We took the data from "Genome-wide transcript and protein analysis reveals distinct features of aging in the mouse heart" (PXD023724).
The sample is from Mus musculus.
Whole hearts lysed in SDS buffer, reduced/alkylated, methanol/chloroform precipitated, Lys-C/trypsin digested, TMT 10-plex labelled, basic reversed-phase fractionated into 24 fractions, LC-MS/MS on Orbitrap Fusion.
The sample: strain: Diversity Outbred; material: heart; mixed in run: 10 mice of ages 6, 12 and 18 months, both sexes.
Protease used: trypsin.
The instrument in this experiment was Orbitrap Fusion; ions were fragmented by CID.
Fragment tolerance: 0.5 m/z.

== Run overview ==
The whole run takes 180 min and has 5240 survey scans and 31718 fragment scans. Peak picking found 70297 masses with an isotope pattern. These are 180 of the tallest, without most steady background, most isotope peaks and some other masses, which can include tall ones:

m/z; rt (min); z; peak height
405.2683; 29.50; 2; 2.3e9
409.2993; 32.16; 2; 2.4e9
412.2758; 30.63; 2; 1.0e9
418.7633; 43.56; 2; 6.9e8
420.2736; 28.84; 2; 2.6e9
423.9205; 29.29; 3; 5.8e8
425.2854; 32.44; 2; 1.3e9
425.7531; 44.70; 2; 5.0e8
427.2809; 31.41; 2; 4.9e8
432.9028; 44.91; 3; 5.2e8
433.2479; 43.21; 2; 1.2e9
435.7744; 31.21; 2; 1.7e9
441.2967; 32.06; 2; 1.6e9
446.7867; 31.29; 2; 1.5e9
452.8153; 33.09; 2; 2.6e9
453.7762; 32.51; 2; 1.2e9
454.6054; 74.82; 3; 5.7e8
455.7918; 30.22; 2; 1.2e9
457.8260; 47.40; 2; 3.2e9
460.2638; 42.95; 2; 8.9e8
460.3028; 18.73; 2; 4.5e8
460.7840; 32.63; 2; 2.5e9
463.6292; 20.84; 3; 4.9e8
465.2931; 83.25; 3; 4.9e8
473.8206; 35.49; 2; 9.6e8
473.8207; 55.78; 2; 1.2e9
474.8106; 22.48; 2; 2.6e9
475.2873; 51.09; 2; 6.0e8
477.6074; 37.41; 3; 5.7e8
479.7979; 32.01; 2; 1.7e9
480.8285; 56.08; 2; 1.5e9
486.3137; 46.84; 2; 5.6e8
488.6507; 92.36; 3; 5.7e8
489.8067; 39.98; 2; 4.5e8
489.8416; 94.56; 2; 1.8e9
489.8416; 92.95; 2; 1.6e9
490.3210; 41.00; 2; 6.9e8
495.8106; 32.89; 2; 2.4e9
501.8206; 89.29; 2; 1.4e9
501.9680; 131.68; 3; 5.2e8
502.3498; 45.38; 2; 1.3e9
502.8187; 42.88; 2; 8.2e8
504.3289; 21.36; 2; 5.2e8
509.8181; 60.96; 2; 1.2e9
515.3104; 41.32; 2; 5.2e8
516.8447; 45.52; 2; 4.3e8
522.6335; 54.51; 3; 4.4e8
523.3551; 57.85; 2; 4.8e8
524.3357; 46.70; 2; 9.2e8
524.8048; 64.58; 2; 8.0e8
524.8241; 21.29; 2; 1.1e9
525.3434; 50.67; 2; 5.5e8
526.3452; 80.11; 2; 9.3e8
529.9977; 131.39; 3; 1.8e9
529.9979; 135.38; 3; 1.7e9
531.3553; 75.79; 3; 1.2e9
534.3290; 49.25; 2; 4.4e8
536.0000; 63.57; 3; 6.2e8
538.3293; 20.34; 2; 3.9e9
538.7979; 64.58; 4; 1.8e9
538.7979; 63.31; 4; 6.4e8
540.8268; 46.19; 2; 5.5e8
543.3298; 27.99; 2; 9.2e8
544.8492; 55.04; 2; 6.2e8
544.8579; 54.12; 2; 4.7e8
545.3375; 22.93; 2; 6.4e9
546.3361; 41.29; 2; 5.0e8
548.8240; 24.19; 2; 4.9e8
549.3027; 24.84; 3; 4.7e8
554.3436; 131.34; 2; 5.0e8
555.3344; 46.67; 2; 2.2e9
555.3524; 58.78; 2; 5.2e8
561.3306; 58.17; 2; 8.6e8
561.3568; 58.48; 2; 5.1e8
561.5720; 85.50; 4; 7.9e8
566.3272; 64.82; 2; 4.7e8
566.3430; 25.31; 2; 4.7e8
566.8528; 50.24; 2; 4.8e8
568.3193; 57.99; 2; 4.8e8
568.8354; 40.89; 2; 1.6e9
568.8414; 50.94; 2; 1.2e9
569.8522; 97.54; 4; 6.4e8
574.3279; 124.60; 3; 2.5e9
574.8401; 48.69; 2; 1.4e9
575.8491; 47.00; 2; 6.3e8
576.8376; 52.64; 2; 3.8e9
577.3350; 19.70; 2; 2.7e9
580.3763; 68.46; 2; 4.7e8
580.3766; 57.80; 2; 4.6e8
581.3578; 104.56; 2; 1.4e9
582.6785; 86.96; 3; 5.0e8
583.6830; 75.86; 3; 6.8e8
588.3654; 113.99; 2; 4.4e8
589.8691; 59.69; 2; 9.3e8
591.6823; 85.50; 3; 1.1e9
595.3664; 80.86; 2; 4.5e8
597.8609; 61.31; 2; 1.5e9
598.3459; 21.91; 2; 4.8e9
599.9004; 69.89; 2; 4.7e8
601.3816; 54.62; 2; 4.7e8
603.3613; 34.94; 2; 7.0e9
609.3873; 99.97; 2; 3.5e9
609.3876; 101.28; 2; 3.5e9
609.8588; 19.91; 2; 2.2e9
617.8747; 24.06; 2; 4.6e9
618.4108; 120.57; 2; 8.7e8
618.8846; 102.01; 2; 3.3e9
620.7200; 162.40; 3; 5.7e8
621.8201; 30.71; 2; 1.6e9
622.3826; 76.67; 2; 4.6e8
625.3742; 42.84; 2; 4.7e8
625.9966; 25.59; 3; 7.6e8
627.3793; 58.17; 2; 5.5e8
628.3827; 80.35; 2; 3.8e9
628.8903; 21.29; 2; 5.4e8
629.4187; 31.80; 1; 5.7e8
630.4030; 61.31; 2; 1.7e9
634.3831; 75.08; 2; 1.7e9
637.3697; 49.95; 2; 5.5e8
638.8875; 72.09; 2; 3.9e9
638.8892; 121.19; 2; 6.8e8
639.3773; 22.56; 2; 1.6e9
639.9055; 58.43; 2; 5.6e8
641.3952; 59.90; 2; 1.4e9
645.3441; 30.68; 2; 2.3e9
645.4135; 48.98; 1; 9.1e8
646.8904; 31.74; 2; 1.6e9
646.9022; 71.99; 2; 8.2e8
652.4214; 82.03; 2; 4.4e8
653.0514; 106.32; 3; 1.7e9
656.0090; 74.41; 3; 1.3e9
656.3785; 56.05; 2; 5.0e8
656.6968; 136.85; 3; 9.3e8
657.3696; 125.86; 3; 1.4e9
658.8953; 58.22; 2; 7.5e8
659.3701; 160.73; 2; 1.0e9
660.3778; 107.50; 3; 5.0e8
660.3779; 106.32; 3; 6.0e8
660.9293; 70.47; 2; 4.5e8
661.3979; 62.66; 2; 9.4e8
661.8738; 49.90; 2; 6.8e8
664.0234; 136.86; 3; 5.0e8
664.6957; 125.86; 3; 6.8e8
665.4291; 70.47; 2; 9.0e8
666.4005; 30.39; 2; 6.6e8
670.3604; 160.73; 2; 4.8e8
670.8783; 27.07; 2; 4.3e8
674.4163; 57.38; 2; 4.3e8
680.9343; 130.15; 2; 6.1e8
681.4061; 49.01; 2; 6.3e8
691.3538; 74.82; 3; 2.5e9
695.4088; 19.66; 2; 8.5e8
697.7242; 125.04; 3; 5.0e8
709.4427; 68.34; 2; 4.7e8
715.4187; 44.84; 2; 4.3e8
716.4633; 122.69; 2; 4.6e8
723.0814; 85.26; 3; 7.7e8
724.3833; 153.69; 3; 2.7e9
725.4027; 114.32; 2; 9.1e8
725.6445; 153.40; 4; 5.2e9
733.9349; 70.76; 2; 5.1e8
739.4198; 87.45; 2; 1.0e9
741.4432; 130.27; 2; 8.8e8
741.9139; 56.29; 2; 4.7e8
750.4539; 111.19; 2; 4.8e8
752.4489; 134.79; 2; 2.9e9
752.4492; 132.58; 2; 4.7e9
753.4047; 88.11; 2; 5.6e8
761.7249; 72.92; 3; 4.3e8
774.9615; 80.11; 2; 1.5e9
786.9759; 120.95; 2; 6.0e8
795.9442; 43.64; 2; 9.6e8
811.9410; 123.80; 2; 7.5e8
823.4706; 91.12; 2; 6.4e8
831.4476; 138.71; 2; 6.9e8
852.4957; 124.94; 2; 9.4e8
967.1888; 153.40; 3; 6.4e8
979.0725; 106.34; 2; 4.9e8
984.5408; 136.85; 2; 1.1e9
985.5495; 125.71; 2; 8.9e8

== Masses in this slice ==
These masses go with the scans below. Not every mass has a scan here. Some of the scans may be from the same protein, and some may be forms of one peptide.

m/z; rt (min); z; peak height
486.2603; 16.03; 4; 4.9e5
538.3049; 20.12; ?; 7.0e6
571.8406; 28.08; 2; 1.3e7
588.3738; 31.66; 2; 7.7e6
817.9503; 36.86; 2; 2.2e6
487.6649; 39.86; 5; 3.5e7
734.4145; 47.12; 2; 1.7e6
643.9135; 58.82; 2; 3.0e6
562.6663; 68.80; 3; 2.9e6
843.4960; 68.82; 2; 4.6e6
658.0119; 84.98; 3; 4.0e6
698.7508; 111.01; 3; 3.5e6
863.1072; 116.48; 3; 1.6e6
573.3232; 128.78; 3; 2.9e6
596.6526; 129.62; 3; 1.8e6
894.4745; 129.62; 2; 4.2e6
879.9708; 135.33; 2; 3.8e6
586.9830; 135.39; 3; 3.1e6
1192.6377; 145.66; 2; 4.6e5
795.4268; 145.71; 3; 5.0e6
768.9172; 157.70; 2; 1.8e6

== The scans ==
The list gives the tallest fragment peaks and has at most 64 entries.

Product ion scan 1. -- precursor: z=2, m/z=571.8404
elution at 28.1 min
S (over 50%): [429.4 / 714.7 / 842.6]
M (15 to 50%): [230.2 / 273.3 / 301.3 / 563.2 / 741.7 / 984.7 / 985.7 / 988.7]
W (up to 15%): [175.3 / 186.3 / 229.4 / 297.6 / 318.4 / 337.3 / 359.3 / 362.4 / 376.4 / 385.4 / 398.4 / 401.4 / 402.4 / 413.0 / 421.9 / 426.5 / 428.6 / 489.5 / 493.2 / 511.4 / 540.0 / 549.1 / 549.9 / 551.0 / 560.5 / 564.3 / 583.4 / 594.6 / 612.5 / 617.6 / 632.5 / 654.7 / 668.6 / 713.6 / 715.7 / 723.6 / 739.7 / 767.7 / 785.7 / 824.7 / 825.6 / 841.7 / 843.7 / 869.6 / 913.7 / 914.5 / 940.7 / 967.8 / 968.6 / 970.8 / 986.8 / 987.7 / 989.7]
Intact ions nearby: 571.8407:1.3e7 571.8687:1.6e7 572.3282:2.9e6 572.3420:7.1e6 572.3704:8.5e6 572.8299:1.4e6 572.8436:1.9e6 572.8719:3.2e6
ID: [TMT6plex]-APITEQVR
Confidence: near certain
Source protein: Cardiomyopathy-associated protein 5 (Cmya5, Q70KF4)
Peak assignments:
y1: 175.3
a1: 273.3
b1: 301.3
b2: 398.4
y3: 402.4
b3: 511.4
precursor-H2O++: 563.2
b4-H2O: 594.6
b4: 612.5
y5: 632.5
y7-H2O: 824.7
y7-NH3: 825.6
y7: 842.6
y7 isotope: 843.7
b6: 869.6
a7: 940.7
b7: 968.6

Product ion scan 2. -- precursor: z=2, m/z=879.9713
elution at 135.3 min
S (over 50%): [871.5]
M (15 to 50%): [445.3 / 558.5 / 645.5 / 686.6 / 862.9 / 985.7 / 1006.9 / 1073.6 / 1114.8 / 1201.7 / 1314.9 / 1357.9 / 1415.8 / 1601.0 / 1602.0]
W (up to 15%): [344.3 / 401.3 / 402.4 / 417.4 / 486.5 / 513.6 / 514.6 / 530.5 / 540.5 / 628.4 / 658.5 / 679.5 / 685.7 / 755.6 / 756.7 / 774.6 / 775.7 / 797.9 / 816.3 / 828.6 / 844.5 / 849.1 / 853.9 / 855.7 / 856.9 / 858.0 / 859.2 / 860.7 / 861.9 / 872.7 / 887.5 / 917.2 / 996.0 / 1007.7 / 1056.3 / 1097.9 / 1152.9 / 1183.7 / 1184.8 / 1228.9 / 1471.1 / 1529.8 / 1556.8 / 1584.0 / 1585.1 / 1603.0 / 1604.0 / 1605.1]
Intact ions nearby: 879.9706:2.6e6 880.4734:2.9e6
ID: [TMT6plex]-NTIQWLENELNR
Confidence: near certain
Source protein: Kinesin-1 heavy chain (Kif5b, Q61768)
Peak assignments:
b1: 344.3
y3: 402.4
a2: 417.4
b2: 445.3
a3: 530.5
b3-H2O: 540.5
b3: 558.5
y5-NH3: 628.4
y5: 645.5
b4: 686.6
y6: 774.6
y6 isotope: 775.7
a5: 844.5
b5-NH3: 855.7
b5: 872.7
y7: 887.5
b6: 985.7
y8: 1073.6
b7: 1114.8
y9-H2O: 1183.7
y9-NH3: 1184.8
y9: 1201.7
b8: 1228.9
y10: 1314.9
b9: 1357.9
y11: 1415.8
b10: 1471.1
b11: 1585.1

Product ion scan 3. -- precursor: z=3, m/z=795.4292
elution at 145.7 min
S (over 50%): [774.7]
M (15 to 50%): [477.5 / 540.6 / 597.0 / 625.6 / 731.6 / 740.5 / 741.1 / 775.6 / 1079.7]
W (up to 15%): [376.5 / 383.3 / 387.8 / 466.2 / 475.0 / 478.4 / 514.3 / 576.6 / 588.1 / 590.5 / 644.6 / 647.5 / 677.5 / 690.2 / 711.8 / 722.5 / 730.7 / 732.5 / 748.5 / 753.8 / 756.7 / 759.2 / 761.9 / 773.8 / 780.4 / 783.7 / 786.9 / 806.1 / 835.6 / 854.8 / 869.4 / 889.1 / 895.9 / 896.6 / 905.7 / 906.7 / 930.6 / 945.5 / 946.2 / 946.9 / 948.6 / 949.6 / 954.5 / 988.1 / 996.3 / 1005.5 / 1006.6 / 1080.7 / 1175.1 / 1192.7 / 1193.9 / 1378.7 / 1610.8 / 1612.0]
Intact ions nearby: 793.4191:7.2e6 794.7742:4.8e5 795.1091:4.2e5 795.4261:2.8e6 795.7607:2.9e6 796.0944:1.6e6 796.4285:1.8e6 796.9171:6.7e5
ID: [TMT6plex]-AC[Carbamidomethyl]SVTSLMLGETMPSITK[TMT6plex]
Confidence: near certain
Source protein: Methylmalonate-semialdehyde/malonate-semialdehyde dehydrogenase [acylating], mitochondrial (Aldh6a1, Q9EQ20)
Peak assignments:
y1: 376.5
b7++: 475.0
y2: 477.5
y2 isotope: 478.4
b8++: 540.6
y3: 590.5
y9++ or b9++: 597.0
b10++: 625.6
y10-H2O++: 644.6
b4: 647.5
y4: 677.5
b11++: 690.2
b12-H2O++: 731.6
b12++: 740.5
b5: 748.5
y5: 774.7
b13++: 806.1
b6: 835.6
b15-H2O++: 889.1
y6: 905.7
y6 isotope: 906.7
b7-H2O: 930.6
b16-H2O++: 945.5
b7: 948.6
b7 isotope: 949.6
b17-H2O++: 996.3
b17++: 1005.5
b8: 1079.7
b8 isotope: 1080.7
b11: 1378.7
b13: 1610.8

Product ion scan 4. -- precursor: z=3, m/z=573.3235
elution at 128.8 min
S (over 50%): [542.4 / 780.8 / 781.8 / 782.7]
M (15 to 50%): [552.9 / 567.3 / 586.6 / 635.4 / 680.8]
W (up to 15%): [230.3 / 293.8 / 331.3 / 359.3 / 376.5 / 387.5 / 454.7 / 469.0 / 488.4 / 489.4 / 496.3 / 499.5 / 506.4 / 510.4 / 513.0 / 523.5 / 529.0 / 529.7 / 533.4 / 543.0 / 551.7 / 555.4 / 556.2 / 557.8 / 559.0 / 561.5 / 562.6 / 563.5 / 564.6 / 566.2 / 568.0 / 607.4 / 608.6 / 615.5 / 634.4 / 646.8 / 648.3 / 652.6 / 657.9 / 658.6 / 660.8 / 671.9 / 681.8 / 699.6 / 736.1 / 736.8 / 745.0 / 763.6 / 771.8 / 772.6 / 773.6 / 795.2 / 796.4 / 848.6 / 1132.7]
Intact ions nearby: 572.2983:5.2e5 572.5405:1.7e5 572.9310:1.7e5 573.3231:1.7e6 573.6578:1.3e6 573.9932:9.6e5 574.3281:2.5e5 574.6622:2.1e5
ID: no confident match

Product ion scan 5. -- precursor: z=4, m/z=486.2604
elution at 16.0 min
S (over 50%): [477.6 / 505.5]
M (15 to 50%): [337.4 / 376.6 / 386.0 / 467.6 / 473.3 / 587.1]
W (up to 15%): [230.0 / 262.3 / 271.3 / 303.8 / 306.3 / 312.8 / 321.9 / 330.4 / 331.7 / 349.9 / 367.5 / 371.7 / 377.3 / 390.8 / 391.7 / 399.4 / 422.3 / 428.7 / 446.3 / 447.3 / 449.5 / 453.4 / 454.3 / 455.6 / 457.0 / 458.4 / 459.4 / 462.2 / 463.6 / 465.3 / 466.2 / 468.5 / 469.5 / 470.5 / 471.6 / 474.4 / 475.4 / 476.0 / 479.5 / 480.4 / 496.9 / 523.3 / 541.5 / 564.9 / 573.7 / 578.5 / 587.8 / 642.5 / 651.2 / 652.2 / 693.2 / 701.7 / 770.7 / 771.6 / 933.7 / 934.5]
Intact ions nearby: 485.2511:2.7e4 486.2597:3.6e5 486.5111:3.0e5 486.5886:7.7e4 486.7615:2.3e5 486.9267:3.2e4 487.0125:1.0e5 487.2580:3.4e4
ID: [TMT6plex]-HSSTQYPDVNHAK[TMT6plex]
Confidence: near certain
Source protein: Malate dehydrogenase, cytoplasmic (Mdh1, P14152)
Peak assignments:
y7+++: 337.4
b1: 367.5
y1: 376.6
b5++: 386.0
y8+++: 391.7
y5++: 399.4
y6++: 457.0
b6++: 467.6
y7++: 505.5
b3: 541.5
b8++: 573.7
y8++: 587.1
b4: 642.5
y9++: 651.2
y10++: 701.7
b5: 770.7
b5 isotope: 771.6
b6: 933.7
b6 isotope: 934.5

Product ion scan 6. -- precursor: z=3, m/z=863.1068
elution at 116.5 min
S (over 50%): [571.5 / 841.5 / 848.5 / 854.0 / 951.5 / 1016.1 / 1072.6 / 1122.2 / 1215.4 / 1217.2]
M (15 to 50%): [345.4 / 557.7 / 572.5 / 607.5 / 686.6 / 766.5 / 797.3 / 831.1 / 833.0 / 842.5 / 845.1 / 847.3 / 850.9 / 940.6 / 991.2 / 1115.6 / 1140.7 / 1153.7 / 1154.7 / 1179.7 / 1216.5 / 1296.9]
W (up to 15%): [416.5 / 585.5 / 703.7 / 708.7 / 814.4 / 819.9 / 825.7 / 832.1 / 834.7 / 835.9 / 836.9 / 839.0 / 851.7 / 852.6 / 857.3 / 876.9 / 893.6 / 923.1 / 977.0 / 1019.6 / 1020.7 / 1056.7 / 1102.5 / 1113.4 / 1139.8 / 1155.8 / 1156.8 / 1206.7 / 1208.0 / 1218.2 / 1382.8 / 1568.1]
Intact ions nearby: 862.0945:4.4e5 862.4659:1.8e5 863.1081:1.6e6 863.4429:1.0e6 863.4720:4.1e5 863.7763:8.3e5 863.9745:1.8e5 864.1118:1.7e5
ID: unknown

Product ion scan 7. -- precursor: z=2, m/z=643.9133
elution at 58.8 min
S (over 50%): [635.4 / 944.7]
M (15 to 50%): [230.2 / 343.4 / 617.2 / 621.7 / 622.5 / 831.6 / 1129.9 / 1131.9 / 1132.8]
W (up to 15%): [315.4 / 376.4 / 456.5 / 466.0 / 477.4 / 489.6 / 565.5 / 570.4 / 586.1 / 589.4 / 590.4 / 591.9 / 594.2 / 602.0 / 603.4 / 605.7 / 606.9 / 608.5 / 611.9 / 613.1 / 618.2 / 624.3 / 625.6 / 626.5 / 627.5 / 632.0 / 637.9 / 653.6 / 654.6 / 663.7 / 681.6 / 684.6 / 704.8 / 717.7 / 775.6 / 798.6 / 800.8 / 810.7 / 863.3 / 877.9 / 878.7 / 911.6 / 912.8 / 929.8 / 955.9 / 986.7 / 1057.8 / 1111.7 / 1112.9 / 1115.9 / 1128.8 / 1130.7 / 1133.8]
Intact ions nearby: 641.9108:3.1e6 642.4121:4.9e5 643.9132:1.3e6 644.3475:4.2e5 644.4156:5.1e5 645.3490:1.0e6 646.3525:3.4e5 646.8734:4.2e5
ID: [TMT6plex]-IINNNLK[TMT6plex]
Confidence: near certain
Source protein: Coagulation factor V (F5, O88783)
Peak assignments:
a1: 315.4
b1: 343.4
y1: 376.4
b2: 456.5
y2: 489.6
b3: 570.4
y3: 603.4
precursor-H2O++: 635.4
b4: 684.6
y4: 717.7
b5: 798.6
y5: 831.6
b6: 911.6
b6 isotope: 912.8
y6: 944.7

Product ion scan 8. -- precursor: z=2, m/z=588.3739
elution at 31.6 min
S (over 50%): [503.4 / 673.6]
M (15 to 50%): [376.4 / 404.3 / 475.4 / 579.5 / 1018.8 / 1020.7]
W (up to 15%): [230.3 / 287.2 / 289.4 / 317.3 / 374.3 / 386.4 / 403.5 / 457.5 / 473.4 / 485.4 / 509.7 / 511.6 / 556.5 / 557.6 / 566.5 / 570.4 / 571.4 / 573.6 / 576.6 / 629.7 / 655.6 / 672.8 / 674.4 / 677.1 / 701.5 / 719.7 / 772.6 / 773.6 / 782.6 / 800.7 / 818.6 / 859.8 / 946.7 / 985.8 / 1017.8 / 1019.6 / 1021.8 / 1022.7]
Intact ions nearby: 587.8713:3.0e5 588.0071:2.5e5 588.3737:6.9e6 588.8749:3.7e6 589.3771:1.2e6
ID: [TMT6plex]-SSVPTVK[TMT6plex]
Confidence: near certain
Source protein: Methylmalonate-semialdehyde/malonate-semialdehyde dehydrogenase [acylating], mitochondrial (Aldh6a1, Q9EQ20)
Peak assignments:
a1: 289.4
b1: 317.3
y1 or a2: 376.4
b2-H2O: 386.4
b2: 404.3
y2-H2O: 457.5
y2 or a3: 475.4
b3-H2O: 485.4
b3: 503.4
y3: 576.6
precursor-H2O++: 579.5
y4-H2O: 655.6
y4: 673.6
y4 isotope: 674.4
b5: 701.5
y5: 772.6
y5 isotope: 773.6
b6-H2O: 782.6
b6: 800.7
y6: 859.8

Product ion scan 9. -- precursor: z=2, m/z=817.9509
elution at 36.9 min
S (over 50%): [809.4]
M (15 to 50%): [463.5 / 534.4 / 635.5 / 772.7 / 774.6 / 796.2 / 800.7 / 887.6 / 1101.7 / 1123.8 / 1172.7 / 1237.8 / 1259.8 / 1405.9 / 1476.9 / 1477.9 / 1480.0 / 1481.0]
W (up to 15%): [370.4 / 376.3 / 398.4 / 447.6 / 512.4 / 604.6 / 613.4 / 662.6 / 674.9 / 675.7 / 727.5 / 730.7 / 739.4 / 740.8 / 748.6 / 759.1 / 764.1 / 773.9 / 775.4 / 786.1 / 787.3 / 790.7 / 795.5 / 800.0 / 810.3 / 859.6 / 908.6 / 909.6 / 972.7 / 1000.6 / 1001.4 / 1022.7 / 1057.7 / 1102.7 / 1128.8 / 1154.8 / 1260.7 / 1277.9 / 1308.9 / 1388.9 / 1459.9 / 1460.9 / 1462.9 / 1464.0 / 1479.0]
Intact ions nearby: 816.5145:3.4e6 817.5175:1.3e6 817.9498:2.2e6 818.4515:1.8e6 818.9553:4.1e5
ID: [TMT6plex]-PANTNC[Carbamidomethyl]LTASK[TMT6plex]
Confidence: near certain
Source protein: Malate dehydrogenase, cytoplasmic (Mdh1, P14152)
Peak assignments:
a2: 370.4
y1: 376.3
b2: 398.4
y2: 463.5
b3: 512.4
y3: 534.4
b4: 613.4
y4: 635.5
b5: 727.5
y5-H2O: 730.7
y5: 748.6
precursor-H2O++: 809.4
a6: 859.6
b6: 887.6
y6: 908.6
y6 isotope: 909.6
a7: 972.7
b7: 1000.6
y7: 1022.7
b8: 1101.7
b8 isotope: 1102.7
y8: 1123.8
b9-H2O: 1154.8
b9: 1172.7
y9: 1237.8
b10: 1259.8
b10 isotope: 1260.7
y10: 1308.9

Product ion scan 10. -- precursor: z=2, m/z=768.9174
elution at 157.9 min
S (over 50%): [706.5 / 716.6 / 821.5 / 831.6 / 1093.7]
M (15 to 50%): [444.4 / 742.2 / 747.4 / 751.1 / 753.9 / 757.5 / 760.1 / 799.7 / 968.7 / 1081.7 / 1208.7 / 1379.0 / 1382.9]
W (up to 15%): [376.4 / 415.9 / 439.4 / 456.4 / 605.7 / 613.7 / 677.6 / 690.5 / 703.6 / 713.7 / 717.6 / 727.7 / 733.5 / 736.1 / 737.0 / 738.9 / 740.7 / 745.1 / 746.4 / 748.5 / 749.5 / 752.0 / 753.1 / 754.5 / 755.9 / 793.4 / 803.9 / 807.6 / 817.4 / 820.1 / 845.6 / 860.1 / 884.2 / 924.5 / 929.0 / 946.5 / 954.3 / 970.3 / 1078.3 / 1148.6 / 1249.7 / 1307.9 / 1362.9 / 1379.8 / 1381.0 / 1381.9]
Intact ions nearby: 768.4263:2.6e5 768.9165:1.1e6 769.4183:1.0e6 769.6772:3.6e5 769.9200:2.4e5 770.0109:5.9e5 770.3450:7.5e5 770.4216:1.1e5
ID: [TMT6plex]-VDFDDFLPAIR
Confidence: near certain
Source protein: Myosin XVIIIb (Myo18b, E9PV66)
Peak assignments:
y4-NH3: 439.4
b2: 444.4
y4: 456.4
b4: 706.5
y6: 716.6
y6 isotope: 717.6
precursor-H2O++: 760.1
b5: 821.5
y7: 831.6
y8: 946.5
b6: 968.7
b7: 1081.7
y9: 1093.7
y10: 1208.7
b9: 1249.7
b10: 1362.9

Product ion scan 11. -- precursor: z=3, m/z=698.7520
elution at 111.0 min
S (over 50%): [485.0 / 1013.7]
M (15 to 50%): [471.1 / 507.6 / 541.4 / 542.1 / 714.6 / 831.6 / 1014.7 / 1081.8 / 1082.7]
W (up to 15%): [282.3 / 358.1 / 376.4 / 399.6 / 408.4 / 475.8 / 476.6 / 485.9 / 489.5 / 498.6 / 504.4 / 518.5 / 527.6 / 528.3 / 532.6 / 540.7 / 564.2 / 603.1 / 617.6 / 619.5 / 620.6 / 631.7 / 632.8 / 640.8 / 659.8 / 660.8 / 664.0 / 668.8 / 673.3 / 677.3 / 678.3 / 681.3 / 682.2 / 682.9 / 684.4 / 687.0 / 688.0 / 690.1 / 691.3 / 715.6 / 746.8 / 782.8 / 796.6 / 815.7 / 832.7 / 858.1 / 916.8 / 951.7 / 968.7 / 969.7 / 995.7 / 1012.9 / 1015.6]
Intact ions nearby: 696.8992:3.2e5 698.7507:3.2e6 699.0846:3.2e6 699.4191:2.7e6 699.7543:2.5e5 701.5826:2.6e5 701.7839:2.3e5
ID: [TMT6plex]-LLYPDHIPTTPLQK[TMT6plex]
Confidence: near certain
Source protein: Ubiquinone biosynthesis protein COQ4 homolog, mitochondrial (Coq4, Q8BGB8)
Peak assignments:
y1: 376.4
y5++: 408.4
b6++: 485.0
y2: 504.4
y7++: 507.6
b7-H2O++: 532.6
b7++: 541.4
y8++: 564.2
b3: 619.5
b3 isotope: 620.6
b10-H2O++: 682.2
y10++: 690.1
y4: 714.6
y4 isotope: 715.6
y5: 815.7
b5: 831.6
b5 isotope: 832.7
b6: 968.7
b6 isotope: 969.7
y7-H2O: 995.7
y7: 1013.7
y7 isotope: 1014.7
b7: 1081.8
b7 isotope: 1082.7

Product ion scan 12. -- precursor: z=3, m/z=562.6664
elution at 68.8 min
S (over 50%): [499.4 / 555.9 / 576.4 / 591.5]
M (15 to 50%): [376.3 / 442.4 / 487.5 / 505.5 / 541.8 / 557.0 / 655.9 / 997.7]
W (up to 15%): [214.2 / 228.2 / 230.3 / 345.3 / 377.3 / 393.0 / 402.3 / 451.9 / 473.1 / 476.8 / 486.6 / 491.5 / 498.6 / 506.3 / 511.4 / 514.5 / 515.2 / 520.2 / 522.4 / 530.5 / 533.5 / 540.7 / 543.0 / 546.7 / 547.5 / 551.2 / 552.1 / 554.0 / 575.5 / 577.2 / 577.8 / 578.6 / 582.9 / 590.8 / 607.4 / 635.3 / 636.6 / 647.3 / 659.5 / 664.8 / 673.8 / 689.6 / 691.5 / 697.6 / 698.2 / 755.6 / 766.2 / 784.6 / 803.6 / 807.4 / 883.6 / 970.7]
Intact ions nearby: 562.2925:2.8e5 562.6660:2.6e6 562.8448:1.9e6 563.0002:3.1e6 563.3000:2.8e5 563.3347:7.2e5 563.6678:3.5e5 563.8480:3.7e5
ID: [TMT6plex]-GTVPAEVNIAEK[TMT6plex]
Confidence: near certain
Source protein: Cardiomyopathy-associated protein 5 (Cmya5, Q70KF4)
Peak assignments:
y1: 376.3
y1 isotope: 377.3
b7++: 442.4
b3: 487.5
b8++: 499.4
y2: 505.5
y2 isotope: 506.3
b9++: 555.9
y3: 576.4
b10++: 591.5
b11++: 655.9
y4: 689.6
b6: 784.6
y5: 803.6
b7: 883.6
b8: 997.7

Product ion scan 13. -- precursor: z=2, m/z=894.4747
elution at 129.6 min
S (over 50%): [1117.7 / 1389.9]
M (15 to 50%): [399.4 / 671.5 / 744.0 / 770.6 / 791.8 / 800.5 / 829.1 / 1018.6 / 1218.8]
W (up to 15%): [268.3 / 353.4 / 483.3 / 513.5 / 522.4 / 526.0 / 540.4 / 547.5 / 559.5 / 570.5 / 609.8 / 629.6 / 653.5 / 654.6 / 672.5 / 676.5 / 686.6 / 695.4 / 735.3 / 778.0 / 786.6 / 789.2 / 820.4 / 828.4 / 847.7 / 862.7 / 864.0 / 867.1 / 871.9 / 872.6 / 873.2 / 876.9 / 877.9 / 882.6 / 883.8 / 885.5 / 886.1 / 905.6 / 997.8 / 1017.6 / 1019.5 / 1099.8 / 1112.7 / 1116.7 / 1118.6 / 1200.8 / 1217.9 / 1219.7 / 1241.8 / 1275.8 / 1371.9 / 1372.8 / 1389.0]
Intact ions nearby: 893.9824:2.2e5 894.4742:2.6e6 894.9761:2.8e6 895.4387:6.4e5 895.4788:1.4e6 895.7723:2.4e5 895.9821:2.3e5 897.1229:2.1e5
ID: [TMT6plex]-AM[Oxidation]VEN[Deamidated]GGLVTGNPLGI
Confidence: near certain
Source protein: Very long-chain specific acyl-CoA dehydrogenase, mitochondrial (Acadvl, P50544)
Peak assignments:
y4: 399.4
y5: 513.5
b3: 547.5
y6: 570.5
y7-H2O: 653.5
y7-H2O isotope: 654.6
y7: 671.5
y7 isotope: 672.5
b4: 676.5
y8: 770.6
a6: 820.4
y9: 883.8
b7: 905.6
y11: 997.8
b8: 1018.6
b8 isotope: 1019.5
b9-H2O: 1099.8
y12: 1112.7
b9: 1117.7
b9 isotope: 1118.6
b10-H2O: 1200.8
b10: 1218.8
b10 isotope: 1219.7
y13: 1241.8
b11: 1275.8
b12-H2O: 1371.9
b12: 1389.9

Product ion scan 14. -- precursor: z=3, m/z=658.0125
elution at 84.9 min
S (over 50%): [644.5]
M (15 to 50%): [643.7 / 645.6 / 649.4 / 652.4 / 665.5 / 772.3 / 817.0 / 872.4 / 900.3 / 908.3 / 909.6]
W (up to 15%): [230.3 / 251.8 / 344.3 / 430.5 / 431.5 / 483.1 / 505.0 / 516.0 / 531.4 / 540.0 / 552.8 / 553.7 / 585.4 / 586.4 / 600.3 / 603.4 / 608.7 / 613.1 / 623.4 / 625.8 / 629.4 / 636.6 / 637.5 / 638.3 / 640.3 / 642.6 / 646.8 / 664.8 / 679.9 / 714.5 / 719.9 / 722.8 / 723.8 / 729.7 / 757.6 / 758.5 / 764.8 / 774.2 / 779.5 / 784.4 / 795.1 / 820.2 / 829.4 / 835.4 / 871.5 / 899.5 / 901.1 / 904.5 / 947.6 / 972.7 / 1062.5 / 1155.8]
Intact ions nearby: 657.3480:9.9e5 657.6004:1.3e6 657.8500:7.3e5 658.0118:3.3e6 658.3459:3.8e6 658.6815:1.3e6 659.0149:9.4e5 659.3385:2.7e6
ID: [TMT6plex]-WIDIHNPATNEVVGR, carrying a sodium ion in place of a proton (+21.982 Da) at an undetermined site
Confidence: very likely
Source protein: Methylmalonate-semialdehyde/malonate-semialdehyde dehydrogenase [acylating], mitochondrial (Aldh6a1, Q9EQ20)
Peak assignments:
y4: 430.5
y9++: 483.1
b6++: 505.0
y10++: 540.0
b7++: 553.7
b3: 644.5
b3 isotope: 645.6
precursor-H2O+++: 652.4
y12++: 664.8
b4: 757.6
b11++: 772.3
b14++: 899.5

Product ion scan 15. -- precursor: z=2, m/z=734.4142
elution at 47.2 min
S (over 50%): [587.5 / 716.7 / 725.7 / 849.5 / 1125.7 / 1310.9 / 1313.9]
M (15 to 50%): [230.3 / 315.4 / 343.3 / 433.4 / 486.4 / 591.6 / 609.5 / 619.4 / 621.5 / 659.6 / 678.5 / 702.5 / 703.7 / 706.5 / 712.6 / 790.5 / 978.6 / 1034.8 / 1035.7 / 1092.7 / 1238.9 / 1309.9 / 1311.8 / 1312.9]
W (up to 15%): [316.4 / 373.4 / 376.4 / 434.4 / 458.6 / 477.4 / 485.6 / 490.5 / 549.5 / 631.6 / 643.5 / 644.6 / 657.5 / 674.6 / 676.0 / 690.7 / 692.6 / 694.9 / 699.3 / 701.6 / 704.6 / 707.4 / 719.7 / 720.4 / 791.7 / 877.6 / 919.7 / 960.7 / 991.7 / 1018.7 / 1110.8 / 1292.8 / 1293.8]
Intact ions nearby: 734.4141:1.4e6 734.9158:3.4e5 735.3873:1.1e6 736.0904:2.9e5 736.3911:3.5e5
ID: [TMT6plex]-IFEGNSNTK[TMT6plex]
Confidence: near certain
Source protein: Coagulation factor V (F5, O88783)
Peak assignments:
a1: 315.4
b1: 343.3
y1: 376.4
y2: 477.4
b2: 490.5
y3 or a3: 591.6
b3: 619.4
y4: 678.5
precursor-H2O++: 725.7
b5: 790.5
y6: 849.5
b6: 877.6
y7-H2O: 960.7
y7: 978.6
b7: 991.7
b8: 1092.7
y8: 1125.7

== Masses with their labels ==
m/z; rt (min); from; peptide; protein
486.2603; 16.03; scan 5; [TMT6plex]-HSSTQYPDVNHAK[TMT6plex]; Mdh1
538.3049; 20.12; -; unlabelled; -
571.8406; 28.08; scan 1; [TMT6plex]-APITEQVR; Cmya5
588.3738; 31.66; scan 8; [TMT6plex]-SSVPTVK[TMT6plex]; Aldh6a1
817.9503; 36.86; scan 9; [TMT6plex]-PANTNC[Carbamidomethyl]LTASK[TMT6plex]; Mdh1
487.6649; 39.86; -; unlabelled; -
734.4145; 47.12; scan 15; [TMT6plex]-IFEGNSNTK[TMT6plex]; F5
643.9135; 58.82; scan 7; [TMT6plex]-IINNNLK[TMT6plex]; F5
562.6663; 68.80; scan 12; [TMT6plex]-GTVPAEVNIAEK[TMT6plex]; Cmya5
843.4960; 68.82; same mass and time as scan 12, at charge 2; [TMT6plex]-GTVPAEVNIAEK[TMT6plex]; Cmya5
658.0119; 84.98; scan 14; [TMT6plex]-WIDIHNPATNEVVGR and a sodium ion in place of a proton (+21.982 Da), position not fixed by the fragments; Aldh6a1
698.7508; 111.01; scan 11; [TMT6plex]-LLYPDHIPTTPLQK[TMT6plex]; Coq4
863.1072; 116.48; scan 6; unlabelled; -
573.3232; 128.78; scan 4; unlabelled; -
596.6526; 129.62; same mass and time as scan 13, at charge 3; [TMT6plex]-AM[Oxidation]VEN[Deamidated]GGLVTGNPLGI; Acadvl
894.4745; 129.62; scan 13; [TMT6plex]-AM[Oxidation]VEN[Deamidated]GGLVTGNPLGI; Acadvl
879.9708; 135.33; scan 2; [TMT6plex]-NTIQWLENELNR; Kif5b
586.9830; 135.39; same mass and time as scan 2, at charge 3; [TMT6plex]-NTIQWLENELNR; Kif5b
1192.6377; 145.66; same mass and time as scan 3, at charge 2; [TMT6plex]-AC[Carbamidomethyl]SVTSLMLGETMPSITK[TMT6plex]; Aldh6a1
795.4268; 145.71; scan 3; [TMT6plex]-AC[Carbamidomethyl]SVTSLMLGETMPSITK[TMT6plex]; Aldh6a1
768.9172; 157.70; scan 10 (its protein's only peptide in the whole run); [TMT6plex]-VDFDDFLPAIR; Myo18b (rests on one peptide)

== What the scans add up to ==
- Scans 1 and 12: 2 peptides of Cardiomyopathy-associated protein 5 (Cmya5, Q70KF4). These scans cover residues 2018-2029 and 3001-3008 of its 3739 residues.
- Scans 3, 8 and 14: 3 peptides of Methylmalonate-semialdehyde/malonate-semialdehyde dehydrogenase [acylating], mitochondrial (Aldh6a1, Q9EQ20). These scans cover residues 35-41, 56-70 and 148-165 of its 535 residues.
- Scans 5 and 9: 2 peptides of Malate dehydrogenase, cytoplasmic (Mdh1, P14152). These scans cover residues 132-142 and 187-199 of its 334 residues.
- Scans 7 and 15: 2 peptides of Coagulation factor V (F5, O88783). These scans cover residues 783-789 and 2136-2144 of its 2183 residues.